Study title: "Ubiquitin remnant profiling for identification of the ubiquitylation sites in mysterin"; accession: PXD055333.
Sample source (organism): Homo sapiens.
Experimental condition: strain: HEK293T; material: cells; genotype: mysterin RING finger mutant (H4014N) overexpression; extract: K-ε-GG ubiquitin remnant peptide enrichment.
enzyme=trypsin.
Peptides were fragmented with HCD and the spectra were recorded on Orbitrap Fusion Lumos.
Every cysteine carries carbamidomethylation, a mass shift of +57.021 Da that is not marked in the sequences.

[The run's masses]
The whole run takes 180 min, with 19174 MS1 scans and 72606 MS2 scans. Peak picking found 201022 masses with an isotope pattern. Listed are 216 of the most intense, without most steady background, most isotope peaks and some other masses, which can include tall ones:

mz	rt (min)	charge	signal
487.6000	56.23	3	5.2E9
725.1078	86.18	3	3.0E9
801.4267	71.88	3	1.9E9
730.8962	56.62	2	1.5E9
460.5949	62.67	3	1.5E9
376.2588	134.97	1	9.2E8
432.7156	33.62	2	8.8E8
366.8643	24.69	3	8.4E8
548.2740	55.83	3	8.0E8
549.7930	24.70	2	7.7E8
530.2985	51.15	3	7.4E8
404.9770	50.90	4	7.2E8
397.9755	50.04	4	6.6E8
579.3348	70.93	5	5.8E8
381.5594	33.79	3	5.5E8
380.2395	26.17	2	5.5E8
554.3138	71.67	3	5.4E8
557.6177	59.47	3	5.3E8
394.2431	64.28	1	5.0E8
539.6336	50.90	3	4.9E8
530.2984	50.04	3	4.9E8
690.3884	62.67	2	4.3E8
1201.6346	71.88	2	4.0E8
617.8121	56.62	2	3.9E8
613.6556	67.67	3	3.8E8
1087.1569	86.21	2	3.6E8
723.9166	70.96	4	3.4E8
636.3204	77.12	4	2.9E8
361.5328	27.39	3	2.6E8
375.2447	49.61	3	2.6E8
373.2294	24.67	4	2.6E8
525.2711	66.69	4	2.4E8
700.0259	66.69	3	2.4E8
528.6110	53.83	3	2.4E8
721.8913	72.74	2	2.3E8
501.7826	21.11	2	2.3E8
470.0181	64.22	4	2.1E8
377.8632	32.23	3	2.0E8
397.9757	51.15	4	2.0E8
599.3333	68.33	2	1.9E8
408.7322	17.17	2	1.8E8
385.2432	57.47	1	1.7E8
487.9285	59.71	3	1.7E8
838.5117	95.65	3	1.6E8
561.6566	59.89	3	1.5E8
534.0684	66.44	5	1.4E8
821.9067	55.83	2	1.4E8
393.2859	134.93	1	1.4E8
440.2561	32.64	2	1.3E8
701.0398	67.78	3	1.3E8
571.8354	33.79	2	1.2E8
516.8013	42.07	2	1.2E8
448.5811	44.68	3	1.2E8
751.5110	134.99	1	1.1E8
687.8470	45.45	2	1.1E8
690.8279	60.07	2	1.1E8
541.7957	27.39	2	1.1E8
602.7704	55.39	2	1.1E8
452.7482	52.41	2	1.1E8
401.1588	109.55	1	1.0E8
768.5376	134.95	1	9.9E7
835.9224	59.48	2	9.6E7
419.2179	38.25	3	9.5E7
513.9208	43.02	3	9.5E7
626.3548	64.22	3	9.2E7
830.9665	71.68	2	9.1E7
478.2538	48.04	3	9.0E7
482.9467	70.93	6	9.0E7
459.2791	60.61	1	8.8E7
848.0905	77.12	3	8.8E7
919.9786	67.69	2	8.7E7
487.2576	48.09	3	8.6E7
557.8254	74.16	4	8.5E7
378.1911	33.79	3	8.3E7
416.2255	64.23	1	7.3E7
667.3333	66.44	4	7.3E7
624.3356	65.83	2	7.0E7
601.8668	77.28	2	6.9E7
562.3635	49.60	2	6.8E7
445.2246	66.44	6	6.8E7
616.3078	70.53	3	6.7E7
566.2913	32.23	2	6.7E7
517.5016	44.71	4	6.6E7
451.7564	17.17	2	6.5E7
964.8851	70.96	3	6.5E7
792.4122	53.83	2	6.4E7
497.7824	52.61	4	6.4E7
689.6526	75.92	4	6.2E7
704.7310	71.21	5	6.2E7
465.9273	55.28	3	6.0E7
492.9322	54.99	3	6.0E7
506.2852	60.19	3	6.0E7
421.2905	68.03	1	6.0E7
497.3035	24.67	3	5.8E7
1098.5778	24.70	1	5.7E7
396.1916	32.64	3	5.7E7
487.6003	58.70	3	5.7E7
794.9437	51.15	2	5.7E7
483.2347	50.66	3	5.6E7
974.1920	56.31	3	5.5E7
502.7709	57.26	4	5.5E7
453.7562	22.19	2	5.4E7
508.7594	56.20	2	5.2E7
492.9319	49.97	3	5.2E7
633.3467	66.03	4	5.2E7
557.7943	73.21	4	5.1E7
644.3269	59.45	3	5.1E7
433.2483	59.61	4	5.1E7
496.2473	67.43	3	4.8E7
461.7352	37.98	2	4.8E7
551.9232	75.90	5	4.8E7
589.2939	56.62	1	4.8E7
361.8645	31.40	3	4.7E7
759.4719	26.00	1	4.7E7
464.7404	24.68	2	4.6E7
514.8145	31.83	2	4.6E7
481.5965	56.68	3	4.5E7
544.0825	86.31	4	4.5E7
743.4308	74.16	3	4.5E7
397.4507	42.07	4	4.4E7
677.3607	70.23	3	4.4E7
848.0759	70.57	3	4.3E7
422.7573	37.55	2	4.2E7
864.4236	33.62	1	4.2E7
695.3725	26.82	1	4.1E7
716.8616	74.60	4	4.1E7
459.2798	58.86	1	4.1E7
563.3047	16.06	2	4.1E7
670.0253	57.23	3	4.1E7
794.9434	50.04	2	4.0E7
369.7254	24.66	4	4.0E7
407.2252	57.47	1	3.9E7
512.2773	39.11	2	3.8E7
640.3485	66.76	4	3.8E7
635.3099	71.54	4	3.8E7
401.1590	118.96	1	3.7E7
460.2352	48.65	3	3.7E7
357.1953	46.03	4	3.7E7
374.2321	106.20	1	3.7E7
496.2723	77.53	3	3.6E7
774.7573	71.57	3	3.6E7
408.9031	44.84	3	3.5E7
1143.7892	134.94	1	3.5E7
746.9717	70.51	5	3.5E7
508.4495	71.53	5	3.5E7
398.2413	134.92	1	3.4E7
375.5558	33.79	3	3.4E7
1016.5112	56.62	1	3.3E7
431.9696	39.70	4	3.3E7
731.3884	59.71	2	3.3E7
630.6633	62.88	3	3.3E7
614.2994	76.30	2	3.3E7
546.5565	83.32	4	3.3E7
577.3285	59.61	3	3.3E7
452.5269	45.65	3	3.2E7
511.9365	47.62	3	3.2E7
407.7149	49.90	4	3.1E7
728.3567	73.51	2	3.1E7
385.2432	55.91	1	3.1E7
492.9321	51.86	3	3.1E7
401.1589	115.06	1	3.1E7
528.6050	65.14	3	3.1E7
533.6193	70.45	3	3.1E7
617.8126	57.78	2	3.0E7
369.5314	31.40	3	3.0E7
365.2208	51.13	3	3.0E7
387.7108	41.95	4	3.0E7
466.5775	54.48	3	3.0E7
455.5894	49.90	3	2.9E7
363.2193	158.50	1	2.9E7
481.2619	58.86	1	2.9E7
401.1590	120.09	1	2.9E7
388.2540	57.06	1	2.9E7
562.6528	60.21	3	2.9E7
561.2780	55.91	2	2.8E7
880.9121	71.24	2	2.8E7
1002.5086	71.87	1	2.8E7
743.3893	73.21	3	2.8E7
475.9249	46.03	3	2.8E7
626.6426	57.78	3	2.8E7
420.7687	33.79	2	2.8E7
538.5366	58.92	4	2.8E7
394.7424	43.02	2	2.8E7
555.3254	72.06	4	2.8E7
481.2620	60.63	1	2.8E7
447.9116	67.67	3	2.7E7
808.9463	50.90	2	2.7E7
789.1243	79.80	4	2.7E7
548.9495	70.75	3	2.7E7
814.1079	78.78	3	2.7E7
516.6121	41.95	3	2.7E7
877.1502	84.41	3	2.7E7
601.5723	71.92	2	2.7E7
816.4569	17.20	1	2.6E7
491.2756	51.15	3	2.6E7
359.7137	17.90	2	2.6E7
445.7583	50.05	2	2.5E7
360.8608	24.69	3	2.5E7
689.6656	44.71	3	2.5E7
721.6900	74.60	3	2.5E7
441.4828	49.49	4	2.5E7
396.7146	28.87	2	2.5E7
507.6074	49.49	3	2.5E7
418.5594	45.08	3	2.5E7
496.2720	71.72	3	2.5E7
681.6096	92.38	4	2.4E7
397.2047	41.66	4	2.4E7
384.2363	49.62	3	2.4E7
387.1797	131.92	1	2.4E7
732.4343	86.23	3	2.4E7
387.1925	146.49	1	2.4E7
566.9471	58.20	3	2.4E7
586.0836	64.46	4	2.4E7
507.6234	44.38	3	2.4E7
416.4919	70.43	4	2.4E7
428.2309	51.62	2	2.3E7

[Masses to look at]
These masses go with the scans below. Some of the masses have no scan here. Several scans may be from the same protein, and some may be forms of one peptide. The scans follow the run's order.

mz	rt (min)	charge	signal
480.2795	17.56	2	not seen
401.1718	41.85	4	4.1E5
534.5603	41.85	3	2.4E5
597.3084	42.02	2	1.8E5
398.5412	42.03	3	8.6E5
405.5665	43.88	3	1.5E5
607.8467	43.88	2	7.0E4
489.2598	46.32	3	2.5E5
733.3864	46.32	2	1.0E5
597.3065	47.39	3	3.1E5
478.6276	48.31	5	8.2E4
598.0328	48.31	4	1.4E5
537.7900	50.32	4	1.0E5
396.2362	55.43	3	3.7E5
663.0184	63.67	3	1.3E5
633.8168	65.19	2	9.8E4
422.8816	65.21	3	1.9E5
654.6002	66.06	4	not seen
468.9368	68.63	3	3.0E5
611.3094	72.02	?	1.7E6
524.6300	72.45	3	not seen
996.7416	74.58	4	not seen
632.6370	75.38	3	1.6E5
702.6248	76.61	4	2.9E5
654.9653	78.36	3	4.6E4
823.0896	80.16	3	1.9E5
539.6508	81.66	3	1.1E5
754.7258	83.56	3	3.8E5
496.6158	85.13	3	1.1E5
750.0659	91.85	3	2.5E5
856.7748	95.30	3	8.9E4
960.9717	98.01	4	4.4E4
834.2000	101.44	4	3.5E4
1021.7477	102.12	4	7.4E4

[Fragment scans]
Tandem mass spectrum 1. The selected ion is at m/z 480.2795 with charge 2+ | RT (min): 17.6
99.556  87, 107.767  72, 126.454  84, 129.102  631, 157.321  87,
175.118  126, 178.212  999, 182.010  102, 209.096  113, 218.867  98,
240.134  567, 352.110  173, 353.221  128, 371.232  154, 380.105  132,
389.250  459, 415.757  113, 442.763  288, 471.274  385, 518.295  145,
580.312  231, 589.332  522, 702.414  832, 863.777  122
Proposed peptide: KEIAEKK[+114.0429] [very low]; alternatively KELSLVDR [very low]; alternatively KEIAEK[+114.0429]K [very low]; alternatively EKIAEK[+114.0429]K [very low]
Peak identities for the first candidate: [(240.134, "b2-H2O"), (353.221, "b3-H2O"), (371.232, "b3"), (389.250, "y2"), (471.274, "precursor-H2O++"), (518.295, "y3"), (589.332, "y4"), (702.414, "y5")]

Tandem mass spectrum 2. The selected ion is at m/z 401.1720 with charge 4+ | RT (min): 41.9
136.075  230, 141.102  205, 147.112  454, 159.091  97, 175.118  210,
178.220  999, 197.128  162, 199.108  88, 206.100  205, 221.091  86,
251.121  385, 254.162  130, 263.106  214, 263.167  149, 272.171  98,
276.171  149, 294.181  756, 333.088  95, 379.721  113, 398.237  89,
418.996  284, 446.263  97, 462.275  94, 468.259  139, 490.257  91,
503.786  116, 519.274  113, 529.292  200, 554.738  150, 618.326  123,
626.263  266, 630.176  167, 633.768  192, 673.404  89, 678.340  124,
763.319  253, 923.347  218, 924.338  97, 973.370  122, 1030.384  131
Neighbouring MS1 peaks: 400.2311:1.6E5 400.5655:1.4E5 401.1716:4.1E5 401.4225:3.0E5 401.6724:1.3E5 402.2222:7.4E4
Proposed peptide: MFGTK[+114.0429]CHGCDFK [very high]
Peak identities: [(147.112, "y1"), (251.121, "a2"), (276.171, "y2-H2O"), (294.181, "y2"), (333.088, "internal GCD"), (626.263, "y5"), (633.768, "y9++"), (763.319, "y6"), (923.347, "y7")]

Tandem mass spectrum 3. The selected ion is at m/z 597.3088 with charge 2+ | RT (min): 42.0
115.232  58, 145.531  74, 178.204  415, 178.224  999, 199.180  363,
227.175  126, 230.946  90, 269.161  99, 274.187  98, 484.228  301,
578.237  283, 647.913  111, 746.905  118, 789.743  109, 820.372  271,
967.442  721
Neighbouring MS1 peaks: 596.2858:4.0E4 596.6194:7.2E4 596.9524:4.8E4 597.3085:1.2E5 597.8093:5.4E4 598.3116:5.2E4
Proposed peptide: LIFK[+114.0429]NCER [high]
Peak identities: [(199.180, "a2"), (227.175, "b2"), (484.228, "y6++"), (578.237, "y4"), (820.372, "y5"), (967.442, "y6")]

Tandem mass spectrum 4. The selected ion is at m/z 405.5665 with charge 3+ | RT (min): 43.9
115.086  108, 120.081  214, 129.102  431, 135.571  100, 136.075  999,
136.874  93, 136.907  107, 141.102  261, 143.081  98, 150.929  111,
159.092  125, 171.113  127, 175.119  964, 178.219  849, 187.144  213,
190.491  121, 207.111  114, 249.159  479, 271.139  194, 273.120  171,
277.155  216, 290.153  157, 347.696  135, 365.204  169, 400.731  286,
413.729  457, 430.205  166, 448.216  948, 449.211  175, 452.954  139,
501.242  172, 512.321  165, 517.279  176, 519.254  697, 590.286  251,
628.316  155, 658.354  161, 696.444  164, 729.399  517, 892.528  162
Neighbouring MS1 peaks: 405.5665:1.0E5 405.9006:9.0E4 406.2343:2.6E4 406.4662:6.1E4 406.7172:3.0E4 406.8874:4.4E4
Proposed peptide: VK[+114.0429]GLLAAGTDR [very high]
Peak identities: [(175.119, "y1"), (273.120, "y2-NH3"), (430.205, "y4-H2O"), (448.216, "y4"), (501.242, "y5-H2O"), (512.321, "b4"), (519.254, "y5"), (590.286, "y6"), (696.444, "b6")]

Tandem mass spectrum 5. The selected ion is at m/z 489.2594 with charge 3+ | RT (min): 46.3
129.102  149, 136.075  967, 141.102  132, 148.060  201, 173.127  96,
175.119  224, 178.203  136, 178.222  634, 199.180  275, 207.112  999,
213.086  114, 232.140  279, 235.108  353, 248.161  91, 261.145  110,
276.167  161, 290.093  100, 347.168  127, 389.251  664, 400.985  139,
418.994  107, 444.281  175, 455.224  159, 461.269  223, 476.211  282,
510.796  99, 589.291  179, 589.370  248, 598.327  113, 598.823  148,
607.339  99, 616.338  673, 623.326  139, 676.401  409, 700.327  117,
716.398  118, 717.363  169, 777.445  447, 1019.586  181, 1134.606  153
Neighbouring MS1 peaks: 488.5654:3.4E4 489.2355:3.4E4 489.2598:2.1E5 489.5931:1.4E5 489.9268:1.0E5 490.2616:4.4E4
Proposed peptide: YAPDK[+114.0429]TSTVLTR [very high]
Peak identities: [(136.075, "Y immonium"), (175.119, "y1"), (207.112, "a2"), (213.086, "internal PD"), (235.108, "b2"), (276.167, "y2"), (389.251, "y3"), (455.224, "internal PDK[+114.0429]"), (589.370, "y5"), (616.338, "y10++"), (676.401, "y6"), (777.445, "y7"), (1019.586, "y8"), (1134.606, "y9")]

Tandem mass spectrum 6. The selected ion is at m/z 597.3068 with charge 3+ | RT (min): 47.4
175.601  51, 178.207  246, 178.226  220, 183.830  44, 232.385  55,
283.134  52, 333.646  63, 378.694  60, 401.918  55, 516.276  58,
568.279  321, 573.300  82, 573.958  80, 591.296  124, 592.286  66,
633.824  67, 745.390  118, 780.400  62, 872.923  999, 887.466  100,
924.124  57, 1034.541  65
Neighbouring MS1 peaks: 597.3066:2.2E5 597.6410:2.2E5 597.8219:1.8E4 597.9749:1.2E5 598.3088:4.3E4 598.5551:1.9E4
Proposed peptide: K[+114.0429]NYVHFAATQVQNR [low]
Peak identities: [(378.694, "b5++"), (591.296, "precursor-H2O+++"), (745.390, "y6"), (887.466, "y8"), (1034.541, "y9")]

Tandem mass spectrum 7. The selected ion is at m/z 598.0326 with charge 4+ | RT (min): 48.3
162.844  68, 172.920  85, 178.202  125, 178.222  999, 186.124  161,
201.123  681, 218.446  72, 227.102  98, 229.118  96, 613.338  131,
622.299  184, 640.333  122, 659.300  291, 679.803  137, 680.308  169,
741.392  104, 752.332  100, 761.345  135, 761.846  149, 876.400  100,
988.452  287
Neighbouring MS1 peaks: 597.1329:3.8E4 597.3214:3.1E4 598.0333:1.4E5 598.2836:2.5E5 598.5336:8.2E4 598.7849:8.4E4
Proposed peptide: DIGKPEVEYDCDNLQHSK[+114.0429]K [high]
Peak identities: [(186.124, "internal GK"), (201.123, "a2"), (227.102, "internal PE"), (229.118, "b2"), (613.338, "y4"), (622.299, "y9++"), (640.333, "b6"), (659.300, "y15+++"), (679.803, "y10++"), (680.308, "y10++ isotope"), (741.392, "y5"), (752.332, "y11-H2O++"), (761.345, "y11++"), (761.846, "y11++ isotope"), (988.452, "y15++")]

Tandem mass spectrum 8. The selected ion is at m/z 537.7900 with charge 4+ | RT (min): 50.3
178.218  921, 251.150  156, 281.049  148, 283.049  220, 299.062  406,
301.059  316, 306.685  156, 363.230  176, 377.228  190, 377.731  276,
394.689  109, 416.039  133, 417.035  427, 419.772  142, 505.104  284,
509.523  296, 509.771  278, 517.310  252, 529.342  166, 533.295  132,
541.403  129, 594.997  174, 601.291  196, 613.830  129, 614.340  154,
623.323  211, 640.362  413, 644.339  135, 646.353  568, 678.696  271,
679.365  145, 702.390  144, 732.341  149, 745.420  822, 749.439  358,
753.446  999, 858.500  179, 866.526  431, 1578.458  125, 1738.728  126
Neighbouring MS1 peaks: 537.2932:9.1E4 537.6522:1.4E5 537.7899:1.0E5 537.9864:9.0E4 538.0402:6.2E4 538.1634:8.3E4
Proposed peptide: no peptide assigned

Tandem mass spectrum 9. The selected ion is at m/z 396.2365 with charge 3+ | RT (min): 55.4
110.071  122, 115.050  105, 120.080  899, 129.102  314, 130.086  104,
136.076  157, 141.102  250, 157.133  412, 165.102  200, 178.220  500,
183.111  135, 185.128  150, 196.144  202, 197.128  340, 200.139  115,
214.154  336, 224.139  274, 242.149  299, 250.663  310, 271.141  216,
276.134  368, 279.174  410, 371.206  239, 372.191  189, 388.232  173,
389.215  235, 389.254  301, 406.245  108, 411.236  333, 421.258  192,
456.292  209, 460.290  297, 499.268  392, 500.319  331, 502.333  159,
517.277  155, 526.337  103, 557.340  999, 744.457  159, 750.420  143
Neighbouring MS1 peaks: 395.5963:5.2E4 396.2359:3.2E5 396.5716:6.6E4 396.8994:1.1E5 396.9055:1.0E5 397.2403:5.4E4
Proposed peptide: QLFQLPAK[+114.0429]K [high]
Peak identities: [(120.080, "F immonium"), (129.102, "y1-H2O"), (130.086, "y1-NH3"), (214.154, "a2"), (224.139, "b2-H2O"), (242.149, "b2"), (276.134, "internal FQ"), (279.174, "y4++"), (371.206, "b3-H2O"), (372.191, "b3-NH3"), (389.215, "b3"), (389.254, "y2"), (411.236, "internal PAK[+114.0429]"), (460.290, "y3"), (499.268, "b4-H2O"), (517.277, "b4"), (557.340, "y4")]

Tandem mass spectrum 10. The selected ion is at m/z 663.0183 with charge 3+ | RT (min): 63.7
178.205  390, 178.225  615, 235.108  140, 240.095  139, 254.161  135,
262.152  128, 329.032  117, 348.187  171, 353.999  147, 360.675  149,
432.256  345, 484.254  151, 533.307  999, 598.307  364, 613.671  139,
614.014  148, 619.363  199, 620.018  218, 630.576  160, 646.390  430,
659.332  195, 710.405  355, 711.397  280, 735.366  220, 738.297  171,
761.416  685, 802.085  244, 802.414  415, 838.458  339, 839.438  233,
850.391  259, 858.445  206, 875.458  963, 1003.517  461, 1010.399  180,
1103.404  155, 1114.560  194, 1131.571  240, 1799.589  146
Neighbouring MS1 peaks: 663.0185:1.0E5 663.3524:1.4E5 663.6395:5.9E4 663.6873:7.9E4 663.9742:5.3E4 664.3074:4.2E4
Proposed peptide: QMK[+114.0429]LLQQQNDITGLSR [very high]
Peak identities: [(262.152, "y2"), (432.256, "y4"), (484.254, "b7-NH3++"), (533.307, "y5"), (598.307, "b4-NH3"), (646.390, "y6"), (710.405, "b5-H2O"), (761.416, "y7"), (838.458, "b6-H2O"), (839.438, "b6-NH3"), (875.458, "y8"), (1003.517, "y9"), (1114.560, "y10-NH3"), (1131.571, "y10")]

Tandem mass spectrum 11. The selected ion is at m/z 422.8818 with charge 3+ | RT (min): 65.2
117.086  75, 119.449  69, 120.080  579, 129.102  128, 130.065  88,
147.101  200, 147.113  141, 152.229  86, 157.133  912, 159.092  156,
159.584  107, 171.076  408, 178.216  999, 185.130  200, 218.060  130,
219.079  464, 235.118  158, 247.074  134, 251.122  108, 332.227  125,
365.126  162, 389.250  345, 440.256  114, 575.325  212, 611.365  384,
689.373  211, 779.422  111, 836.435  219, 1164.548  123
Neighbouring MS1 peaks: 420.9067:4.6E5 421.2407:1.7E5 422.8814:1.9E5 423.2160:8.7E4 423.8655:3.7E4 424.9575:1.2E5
Proposed peptide: ALDMFNWK[+114.0429]K [very high]
Peak identities: [(120.080, "F immonium"), (129.102, "y1-H2O"), (147.113, "y1"), (157.133, "a2"), (159.092, "W immonium"), (185.130, "b2"), (219.079, "internal DM-CO"), (247.074, "internal DM"), (389.250, "y2"), (575.325, "y3"), (689.373, "y4"), (836.435, "y5")]

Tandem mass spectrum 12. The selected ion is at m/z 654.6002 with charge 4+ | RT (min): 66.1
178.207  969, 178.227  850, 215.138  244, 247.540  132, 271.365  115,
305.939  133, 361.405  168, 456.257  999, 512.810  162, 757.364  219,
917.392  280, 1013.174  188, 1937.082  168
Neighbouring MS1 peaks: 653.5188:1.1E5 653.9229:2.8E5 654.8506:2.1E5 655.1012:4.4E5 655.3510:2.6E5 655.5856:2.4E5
Proposed peptide: EIVHKPGPITLTVAK[+114.0429]CWDPSPR [very low]; alternatively EIVHK[+114.0429]PGPITLTVAKCWDPSPR [very low]
Peak identities for the first candidate: [(215.138, "a2"), (456.257, "y4"), (757.364, "y6"), (917.392, "y7")]

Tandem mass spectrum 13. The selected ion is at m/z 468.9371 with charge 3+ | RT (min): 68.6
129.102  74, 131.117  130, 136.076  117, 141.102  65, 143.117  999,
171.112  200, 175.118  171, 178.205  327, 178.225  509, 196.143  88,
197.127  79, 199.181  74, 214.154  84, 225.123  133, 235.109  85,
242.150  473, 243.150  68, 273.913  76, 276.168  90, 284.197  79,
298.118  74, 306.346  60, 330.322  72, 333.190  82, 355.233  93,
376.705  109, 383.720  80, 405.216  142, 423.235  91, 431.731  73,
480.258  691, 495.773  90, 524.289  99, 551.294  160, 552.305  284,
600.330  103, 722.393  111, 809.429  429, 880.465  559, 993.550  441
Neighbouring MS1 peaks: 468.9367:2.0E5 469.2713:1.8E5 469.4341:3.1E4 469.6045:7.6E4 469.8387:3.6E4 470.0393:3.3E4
Proposed peptide: GLLQLASK[+114.0429]GFTR [very high]
Peak identities: [(143.117, "a2"), (171.112, "b2"), (175.118, "y1"), (214.154, "internal LQ-CO"), (242.150, "internal LQ"), (276.168, "y2"), (284.197, "b3"), (355.233, "internal LLQ"), (405.216, "y6++"), (423.235, "y3"), (431.731, "y7-H2O++"), (480.258, "y4"), (552.305, "y9-H2O++"), (722.393, "y5"), (809.429, "y6"), (880.465, "y7"), (993.550, "y8")]

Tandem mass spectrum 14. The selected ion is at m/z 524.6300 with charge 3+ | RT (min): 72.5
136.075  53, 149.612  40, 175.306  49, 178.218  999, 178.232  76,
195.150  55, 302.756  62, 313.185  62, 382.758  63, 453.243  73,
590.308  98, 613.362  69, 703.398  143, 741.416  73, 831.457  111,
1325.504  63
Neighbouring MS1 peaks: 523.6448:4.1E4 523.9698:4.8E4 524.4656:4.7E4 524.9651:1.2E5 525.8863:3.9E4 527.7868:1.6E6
Proposed peptide: GK[+114.0429]SLLQQLENVTK [high]
Peak identities: [(590.308, "y5"), (613.362, "b5"), (703.398, "y6"), (741.416, "b6"), (831.457, "y7")]

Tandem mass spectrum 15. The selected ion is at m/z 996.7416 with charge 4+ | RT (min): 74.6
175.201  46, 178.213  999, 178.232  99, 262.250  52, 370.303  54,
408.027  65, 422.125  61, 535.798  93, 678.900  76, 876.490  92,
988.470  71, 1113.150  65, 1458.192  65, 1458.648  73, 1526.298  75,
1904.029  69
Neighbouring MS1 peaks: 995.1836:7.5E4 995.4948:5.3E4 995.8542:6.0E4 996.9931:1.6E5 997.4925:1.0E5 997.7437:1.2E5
Proposed peptide: HVSSQRTSSVNQM[+15.9949]CPEEGQASQELQTLPRVPALFR [low]
Peak identities: [(1458.192, "y25++"), (1458.648, "b13")]

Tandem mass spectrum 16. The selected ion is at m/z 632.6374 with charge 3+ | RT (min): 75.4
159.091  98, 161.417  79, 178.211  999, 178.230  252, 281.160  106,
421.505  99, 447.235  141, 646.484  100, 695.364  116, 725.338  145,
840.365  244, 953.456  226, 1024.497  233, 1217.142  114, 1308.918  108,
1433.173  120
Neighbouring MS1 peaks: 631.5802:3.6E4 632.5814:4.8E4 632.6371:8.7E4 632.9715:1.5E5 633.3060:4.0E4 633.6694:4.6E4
Proposed peptide: AAVSGDEK[+114.0429]ALDMFNWK [high]
Peak identities: [(159.091, "W immonium"), (447.235, "y3"), (725.338, "y5"), (840.365, "y6"), (953.456, "y7"), (1024.497, "y8")]

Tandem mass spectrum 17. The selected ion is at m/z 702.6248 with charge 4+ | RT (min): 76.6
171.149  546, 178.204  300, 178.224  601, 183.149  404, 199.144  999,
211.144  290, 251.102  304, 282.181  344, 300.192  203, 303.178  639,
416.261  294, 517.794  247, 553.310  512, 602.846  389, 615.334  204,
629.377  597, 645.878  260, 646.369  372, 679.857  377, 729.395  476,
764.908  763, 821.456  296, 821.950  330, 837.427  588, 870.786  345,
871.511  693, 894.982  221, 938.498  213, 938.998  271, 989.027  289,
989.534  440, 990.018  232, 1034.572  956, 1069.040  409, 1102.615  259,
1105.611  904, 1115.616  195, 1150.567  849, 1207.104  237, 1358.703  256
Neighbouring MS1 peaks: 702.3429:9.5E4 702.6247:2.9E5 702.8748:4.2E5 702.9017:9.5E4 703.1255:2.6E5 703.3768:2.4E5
Proposed peptide: VVVPIYCTSFLAVEEDKQQK[+114.0429]IAR [low]; alternatively VVVPIYCTSFLAVEEDK[+114.0429]QQKIAR [low]
Peak identities for the first candidate: [(171.149, "a2"), (199.144, "b2"), (615.334, "y9++"), (679.857, "y10++"), (729.395, "y11++"), (764.908, "y12++"), (821.456, "y13++"), (821.950, "y13++ isotope"), (837.427, "y20+++"), (894.982, "y14++"), (938.498, "y15++"), (938.998, "y15++ isotope"), (989.027, "y16++"), (989.534, "y16++ isotope"), (1069.040, "y17++"), (1150.567, "y18++"), (1207.104, "y19++"), (1358.703, "y10")]

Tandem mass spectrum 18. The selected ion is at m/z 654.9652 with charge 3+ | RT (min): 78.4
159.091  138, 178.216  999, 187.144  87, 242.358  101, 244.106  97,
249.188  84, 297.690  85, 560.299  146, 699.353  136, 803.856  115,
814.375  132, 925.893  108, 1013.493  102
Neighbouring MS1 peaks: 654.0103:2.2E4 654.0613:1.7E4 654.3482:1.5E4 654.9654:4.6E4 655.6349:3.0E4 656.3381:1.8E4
Proposed peptide: LGWFDCQK[+114.0429]DDYVFR [low]
Peak identities: [(159.091, "W immonium"), (699.353, "y5"), (803.856, "y11++"), (814.375, "y6")]

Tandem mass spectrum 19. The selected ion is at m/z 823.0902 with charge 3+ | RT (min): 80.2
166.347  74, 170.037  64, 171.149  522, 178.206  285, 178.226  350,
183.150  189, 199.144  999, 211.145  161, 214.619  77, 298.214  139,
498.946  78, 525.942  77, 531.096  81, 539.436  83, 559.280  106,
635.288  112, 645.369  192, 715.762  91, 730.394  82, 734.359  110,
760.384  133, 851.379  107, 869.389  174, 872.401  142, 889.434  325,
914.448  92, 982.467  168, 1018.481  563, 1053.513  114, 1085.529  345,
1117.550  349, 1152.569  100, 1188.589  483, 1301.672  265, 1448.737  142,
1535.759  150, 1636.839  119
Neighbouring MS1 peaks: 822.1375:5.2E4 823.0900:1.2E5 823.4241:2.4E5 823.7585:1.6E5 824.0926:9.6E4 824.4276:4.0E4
Proposed peptide: VVVPIYCTSFLAVEEDK[+114.0429]QQK [very high]
Peak identities: [(171.149, "a2"), (183.150, "internal PI-CO"), (199.144, "b2"), (211.145, "internal PI"), (298.214, "b3"), (559.280, "y8++"), (635.288, "internal PIYCT"), (645.369, "y4"), (872.401, "y6-NH3"), (889.434, "y6"), (1018.481, "y7"), (1085.529, "y17++"), (1117.550, "y8"), (1152.569, "b19-NH3++"), (1188.589, "y9"), (1301.672, "y10"), (1448.737, "y11"), (1535.759, "y12"), (1636.839, "y13")]

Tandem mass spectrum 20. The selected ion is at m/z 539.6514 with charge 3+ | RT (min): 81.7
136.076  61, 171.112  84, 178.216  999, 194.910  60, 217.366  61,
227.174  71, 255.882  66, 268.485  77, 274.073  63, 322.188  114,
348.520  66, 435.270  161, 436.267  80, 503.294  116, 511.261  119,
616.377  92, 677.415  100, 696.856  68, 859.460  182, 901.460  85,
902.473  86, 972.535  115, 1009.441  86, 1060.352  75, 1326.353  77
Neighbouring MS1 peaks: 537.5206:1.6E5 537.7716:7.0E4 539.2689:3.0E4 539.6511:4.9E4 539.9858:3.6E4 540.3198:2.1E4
Proposed peptide: VAIFTLINEINK[+114.0429]K [moderate]; alternatively VAIFTLINEINKK[+114.0429] [very low]
Peak identities for the first candidate: [(171.112, "b2"), (503.294, "y3"), (616.377, "y4"), (859.460, "y6")]

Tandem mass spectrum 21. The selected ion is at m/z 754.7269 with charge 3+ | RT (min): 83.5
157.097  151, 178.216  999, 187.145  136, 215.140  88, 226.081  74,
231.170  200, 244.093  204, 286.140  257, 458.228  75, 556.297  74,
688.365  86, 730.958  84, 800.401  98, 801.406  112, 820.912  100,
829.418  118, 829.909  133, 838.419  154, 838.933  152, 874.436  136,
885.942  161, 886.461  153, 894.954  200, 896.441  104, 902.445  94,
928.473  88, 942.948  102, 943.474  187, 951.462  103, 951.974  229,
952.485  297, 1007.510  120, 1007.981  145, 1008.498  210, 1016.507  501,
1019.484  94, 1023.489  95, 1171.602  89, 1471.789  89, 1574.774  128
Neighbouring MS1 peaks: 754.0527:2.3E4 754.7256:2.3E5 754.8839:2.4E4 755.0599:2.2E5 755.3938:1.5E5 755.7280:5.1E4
Proposed peptide: VGEFSGANKEK[+114.0429]LEATINELV [moderate]; alternatively VGEFSGANK[+114.0429]EKLEATINELV [very low]
Peak identities for the first candidate: [(157.097, "b2"), (187.145, "internal TI-CO"), (215.140, "internal TI"), (226.081, "internal NE-H2O"), (231.170, "y2"), (244.093, "internal NE"), (286.140, "b3"), (829.418, "b15-H2O++"), (829.909, "b15-NH3++"), (838.419, "b15++"), (885.942, "b16-H2O++"), (886.461, "b16-NH3++"), (894.954, "b16++"), (943.474, "b17-NH3++"), (951.974, "b17++"), (1007.510, "b18-H2O++"), (1007.981, "b18-NH3++"), (1016.507, "b18++"), (1019.484, "b10"), (1574.774, "b14")]

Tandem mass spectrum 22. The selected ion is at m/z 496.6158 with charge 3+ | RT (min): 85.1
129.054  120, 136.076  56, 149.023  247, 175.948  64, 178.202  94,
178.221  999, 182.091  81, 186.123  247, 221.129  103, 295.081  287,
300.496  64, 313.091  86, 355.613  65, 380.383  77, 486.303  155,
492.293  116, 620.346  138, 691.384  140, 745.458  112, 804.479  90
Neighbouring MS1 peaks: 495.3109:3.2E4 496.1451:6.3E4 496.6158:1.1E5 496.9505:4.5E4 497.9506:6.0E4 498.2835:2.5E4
Proposed peptide: NVIDK[+114.0429]LAQFVAR [high]
Peak identities: [(186.123, "a2"), (492.293, "y4"), (620.346, "y5"), (691.384, "y6"), (804.479, "y7")]

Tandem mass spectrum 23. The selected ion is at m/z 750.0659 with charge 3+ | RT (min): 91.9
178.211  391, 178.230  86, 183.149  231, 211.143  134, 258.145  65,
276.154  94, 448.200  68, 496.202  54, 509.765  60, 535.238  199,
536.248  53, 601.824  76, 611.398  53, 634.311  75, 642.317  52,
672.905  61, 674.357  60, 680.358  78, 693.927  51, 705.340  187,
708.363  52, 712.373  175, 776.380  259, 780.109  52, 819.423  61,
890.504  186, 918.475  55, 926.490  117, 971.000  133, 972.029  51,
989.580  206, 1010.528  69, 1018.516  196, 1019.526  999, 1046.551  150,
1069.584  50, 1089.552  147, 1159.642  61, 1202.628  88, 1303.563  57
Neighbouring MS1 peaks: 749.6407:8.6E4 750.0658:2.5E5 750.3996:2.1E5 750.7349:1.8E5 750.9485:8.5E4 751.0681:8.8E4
Proposed peptide: LPPPGEDLVQLAK[+114.0429]AAVSGDEK [very high]
Peak identities: [(183.149, "a2"), (211.143, "b2"), (258.145, "y2-H2O"), (276.154, "y2"), (448.200, "y4"), (496.202, "internal PPGED"), (509.765, "y9++"), (535.238, "y5"), (601.824, "y11++"), (634.311, "y6"), (705.340, "y7"), (712.373, "y20+++"), (776.380, "y8"), (819.423, "b8"), (971.000, "y18++"), (1010.528, "y19-H2O++"), (1018.516, "y9"), (1019.526, "y19++"), (1046.551, "b10"), (1089.552, "y10"), (1159.642, "b11"), (1202.628, "y11")]

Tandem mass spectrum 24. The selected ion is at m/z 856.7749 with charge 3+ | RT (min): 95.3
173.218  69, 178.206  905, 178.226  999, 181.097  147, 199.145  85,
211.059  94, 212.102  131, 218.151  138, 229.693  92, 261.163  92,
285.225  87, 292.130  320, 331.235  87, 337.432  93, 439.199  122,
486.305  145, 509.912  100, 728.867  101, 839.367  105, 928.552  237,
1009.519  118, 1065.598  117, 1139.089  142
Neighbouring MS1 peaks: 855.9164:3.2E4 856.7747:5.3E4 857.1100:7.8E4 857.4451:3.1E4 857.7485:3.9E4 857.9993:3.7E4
Proposed peptide: YQFLEEAFQNQK[+114.0429]GAIENLLAK [high]
Peak identities: [(218.151, "y2"), (292.130, "b2"), (331.235, "y3"), (439.199, "b3"), (928.552, "y9"), (1139.089, "y19++")]

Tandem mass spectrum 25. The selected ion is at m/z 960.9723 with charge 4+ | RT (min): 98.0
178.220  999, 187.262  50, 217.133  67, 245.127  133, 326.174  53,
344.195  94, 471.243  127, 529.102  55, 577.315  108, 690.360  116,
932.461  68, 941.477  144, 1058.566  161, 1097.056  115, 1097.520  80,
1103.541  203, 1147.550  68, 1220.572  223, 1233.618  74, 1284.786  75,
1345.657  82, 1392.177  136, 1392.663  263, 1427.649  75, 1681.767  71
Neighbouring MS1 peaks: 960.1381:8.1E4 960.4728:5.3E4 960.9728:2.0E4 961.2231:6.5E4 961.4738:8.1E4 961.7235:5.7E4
Proposed peptide: K[+114.0429]IGYNPATVPFVPISGWHGDNMLEPSPNMPWFK [low]
Peak identities: [(344.195, "internal VPF"), (471.243, "b8-H2O++"), (577.315, "y4"), (690.360, "b5"), (1058.566, "b9"), (1103.541, "y9"), (1220.572, "y21++"), (1345.657, "y11"), (1392.177, "y24++")]

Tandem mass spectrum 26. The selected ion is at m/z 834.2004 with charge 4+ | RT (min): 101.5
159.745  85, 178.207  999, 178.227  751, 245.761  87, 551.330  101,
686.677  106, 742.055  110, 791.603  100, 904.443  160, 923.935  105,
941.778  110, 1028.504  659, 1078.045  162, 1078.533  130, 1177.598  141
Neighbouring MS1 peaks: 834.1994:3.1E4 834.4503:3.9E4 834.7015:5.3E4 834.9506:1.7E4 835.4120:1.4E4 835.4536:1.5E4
Proposed peptide: ELLAALQK[+114.0429]VVVPIYCTSFLAVEEDKQQK [low]
Peak identities: [(904.443, "y7"), (1028.504, "y17++"), (1078.045, "y18++")]

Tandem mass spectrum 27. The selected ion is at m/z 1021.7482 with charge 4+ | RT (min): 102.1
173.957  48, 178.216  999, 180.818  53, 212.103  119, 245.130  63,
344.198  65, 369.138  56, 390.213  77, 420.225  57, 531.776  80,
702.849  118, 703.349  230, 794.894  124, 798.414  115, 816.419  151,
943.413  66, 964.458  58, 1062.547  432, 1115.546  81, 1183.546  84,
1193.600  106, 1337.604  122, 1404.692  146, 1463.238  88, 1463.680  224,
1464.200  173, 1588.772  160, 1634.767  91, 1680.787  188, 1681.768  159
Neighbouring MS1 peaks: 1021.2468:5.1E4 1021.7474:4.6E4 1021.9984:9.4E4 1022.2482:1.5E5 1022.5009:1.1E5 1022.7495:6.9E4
Proposed peptide: IGYNPATVPFVPISGWHGDNMLEPSPNMPWFK[+114.0429]GWK [low]
Peak identities: [(344.198, "internal VPF"), (390.213, "y3"), (531.776, "y7++"), (702.849, "y10++"), (794.894, "y12++"), (798.414, "b8-H2O"), (816.419, "b8"), (1062.547, "y7"), (1193.600, "y8"), (1404.692, "y10"), (1588.772, "y12"), (1634.767, "y27++")]

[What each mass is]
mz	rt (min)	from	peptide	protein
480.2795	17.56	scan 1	KEIAEKK[+114.0429] (only a guess)	CCDC34, if the peptide is right
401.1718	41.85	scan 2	MFGTK[+114.0429]CHGCDFK	PDLIM7
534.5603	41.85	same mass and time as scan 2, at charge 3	MFGTK[+114.0429]CHGCDFK	PDLIM7
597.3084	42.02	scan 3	LIFK[+114.0429]NCER	TRIM33
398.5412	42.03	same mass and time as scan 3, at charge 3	LIFK[+114.0429]NCER	TRIM33
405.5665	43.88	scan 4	VK[+114.0429]GLLAAGTDR	IFT140
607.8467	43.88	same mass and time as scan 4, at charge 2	VK[+114.0429]GLLAAGTDR	IFT140
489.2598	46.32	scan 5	YAPDK[+114.0429]TSTVLTR	PDLIM7
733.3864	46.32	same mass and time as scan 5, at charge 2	YAPDK[+114.0429]TSTVLTR	PDLIM7
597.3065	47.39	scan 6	K[+114.0429]NYVHFAATQVQNR (uncertain)	TRIM33, if the peptide is right
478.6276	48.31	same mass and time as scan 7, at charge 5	DIGKPEVEYDCDNLQHSK[+114.0429]K	TRIM33
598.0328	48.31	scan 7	DIGKPEVEYDCDNLQHSK[+114.0429]K	TRIM33
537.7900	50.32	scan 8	not assigned	-
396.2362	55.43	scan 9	QLFQLPAK[+114.0429]K	MORF4L2
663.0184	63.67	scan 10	QMK[+114.0429]LLQQQNDITGLSR	TRIM33
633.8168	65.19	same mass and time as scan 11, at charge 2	ALDMFNWK[+114.0429]K	IFT140
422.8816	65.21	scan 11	ALDMFNWK[+114.0429]K	IFT140
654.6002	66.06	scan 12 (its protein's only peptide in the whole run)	EIVHKPGPITLTVAK[+114.0429]CWDPSPR (only a guess)	DVL3, if the peptide is right (rests on one peptide)
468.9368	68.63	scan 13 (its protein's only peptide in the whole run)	GLLQLASK[+114.0429]GFTR	NIPAL1 (rests on one peptide)
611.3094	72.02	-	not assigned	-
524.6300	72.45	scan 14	GK[+114.0429]SLLQQLENVTK	TRIM33
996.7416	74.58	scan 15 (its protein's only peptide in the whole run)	HVSSQRTSSVNQM[+15.9949]CPEEGQASQELQTLPRVPALFR (uncertain)	ZSCAN5C, if the peptide is right (rests on one peptide)
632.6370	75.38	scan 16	AAVSGDEK[+114.0429]ALDMFNWK	IFT140
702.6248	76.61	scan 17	VVVPIYCTSFLAVEEDKQQK[+114.0429]IAR (site uncertain)	CHERP
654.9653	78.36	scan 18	LGWFDCQK[+114.0429]DDYVFR (uncertain)	XPO7, if the peptide is right
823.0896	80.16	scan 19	VVVPIYCTSFLAVEEDK[+114.0429]QQK	CHERP
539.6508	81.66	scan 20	VAIFTLINEINK[+114.0429]K (site uncertain)	TRIM33
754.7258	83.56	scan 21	VGEFSGANKEK[+114.0429]LEATINELV (site uncertain)	TXN
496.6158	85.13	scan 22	NVIDK[+114.0429]LAQFVAR	CHERP
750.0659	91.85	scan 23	LPPPGEDLVQLAK[+114.0429]AAVSGDEK	IFT140
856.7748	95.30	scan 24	YQFLEEAFQNQK[+114.0429]GAIENLLAK	TRIM33
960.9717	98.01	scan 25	K[+114.0429]IGYNPATVPFVPISGWHGDNMLEPSPNMPWFK (uncertain)	EEF1A2, if the peptide is right
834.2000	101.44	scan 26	ELLAALQK[+114.0429]VVVPIYCTSFLAVEEDKQQK (uncertain)	CHERP, if the peptide is right
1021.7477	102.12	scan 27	IGYNPATVPFVPISGWHGDNMLEPSPNMPWFK[+114.0429]GWK (uncertain)	EEF1A2, if the peptide is right

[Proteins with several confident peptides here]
- Scans 2 and 5: 2 peptides of PDZ and LIM domain protein 7 (PDLIM7, Q9NR12). These scans cover residues 234-245 and 395-406 of its 457 residues.
- Scans 3, 7, 10, 14, 20 and 24: 6 peptides of E3 ubiquitin-protein ligase TRIM33 (TRIM33, Q9UPN9). These scans cover residues 309-329, 364-389, 392-407, 933-951 and 1030-1037 of its 1127 residues. Scan 6 may belong here too.
- Scans 4, 11, 16 and 23: 4 peptides of Intraflagellar transport protein 140 homolog (IFT140, Q96RY7). These scans cover residues 159-188 and 335-345 of its 1462 residues.
- Scans 17, 19 and 22: 3 peptides of Calcium homeostasis endoplasmic reticulum protein (CHERP, Q8IWX8). These scans cover residues 14-25 and 240-262 of its 916 residues. Scan 26 may belong here too.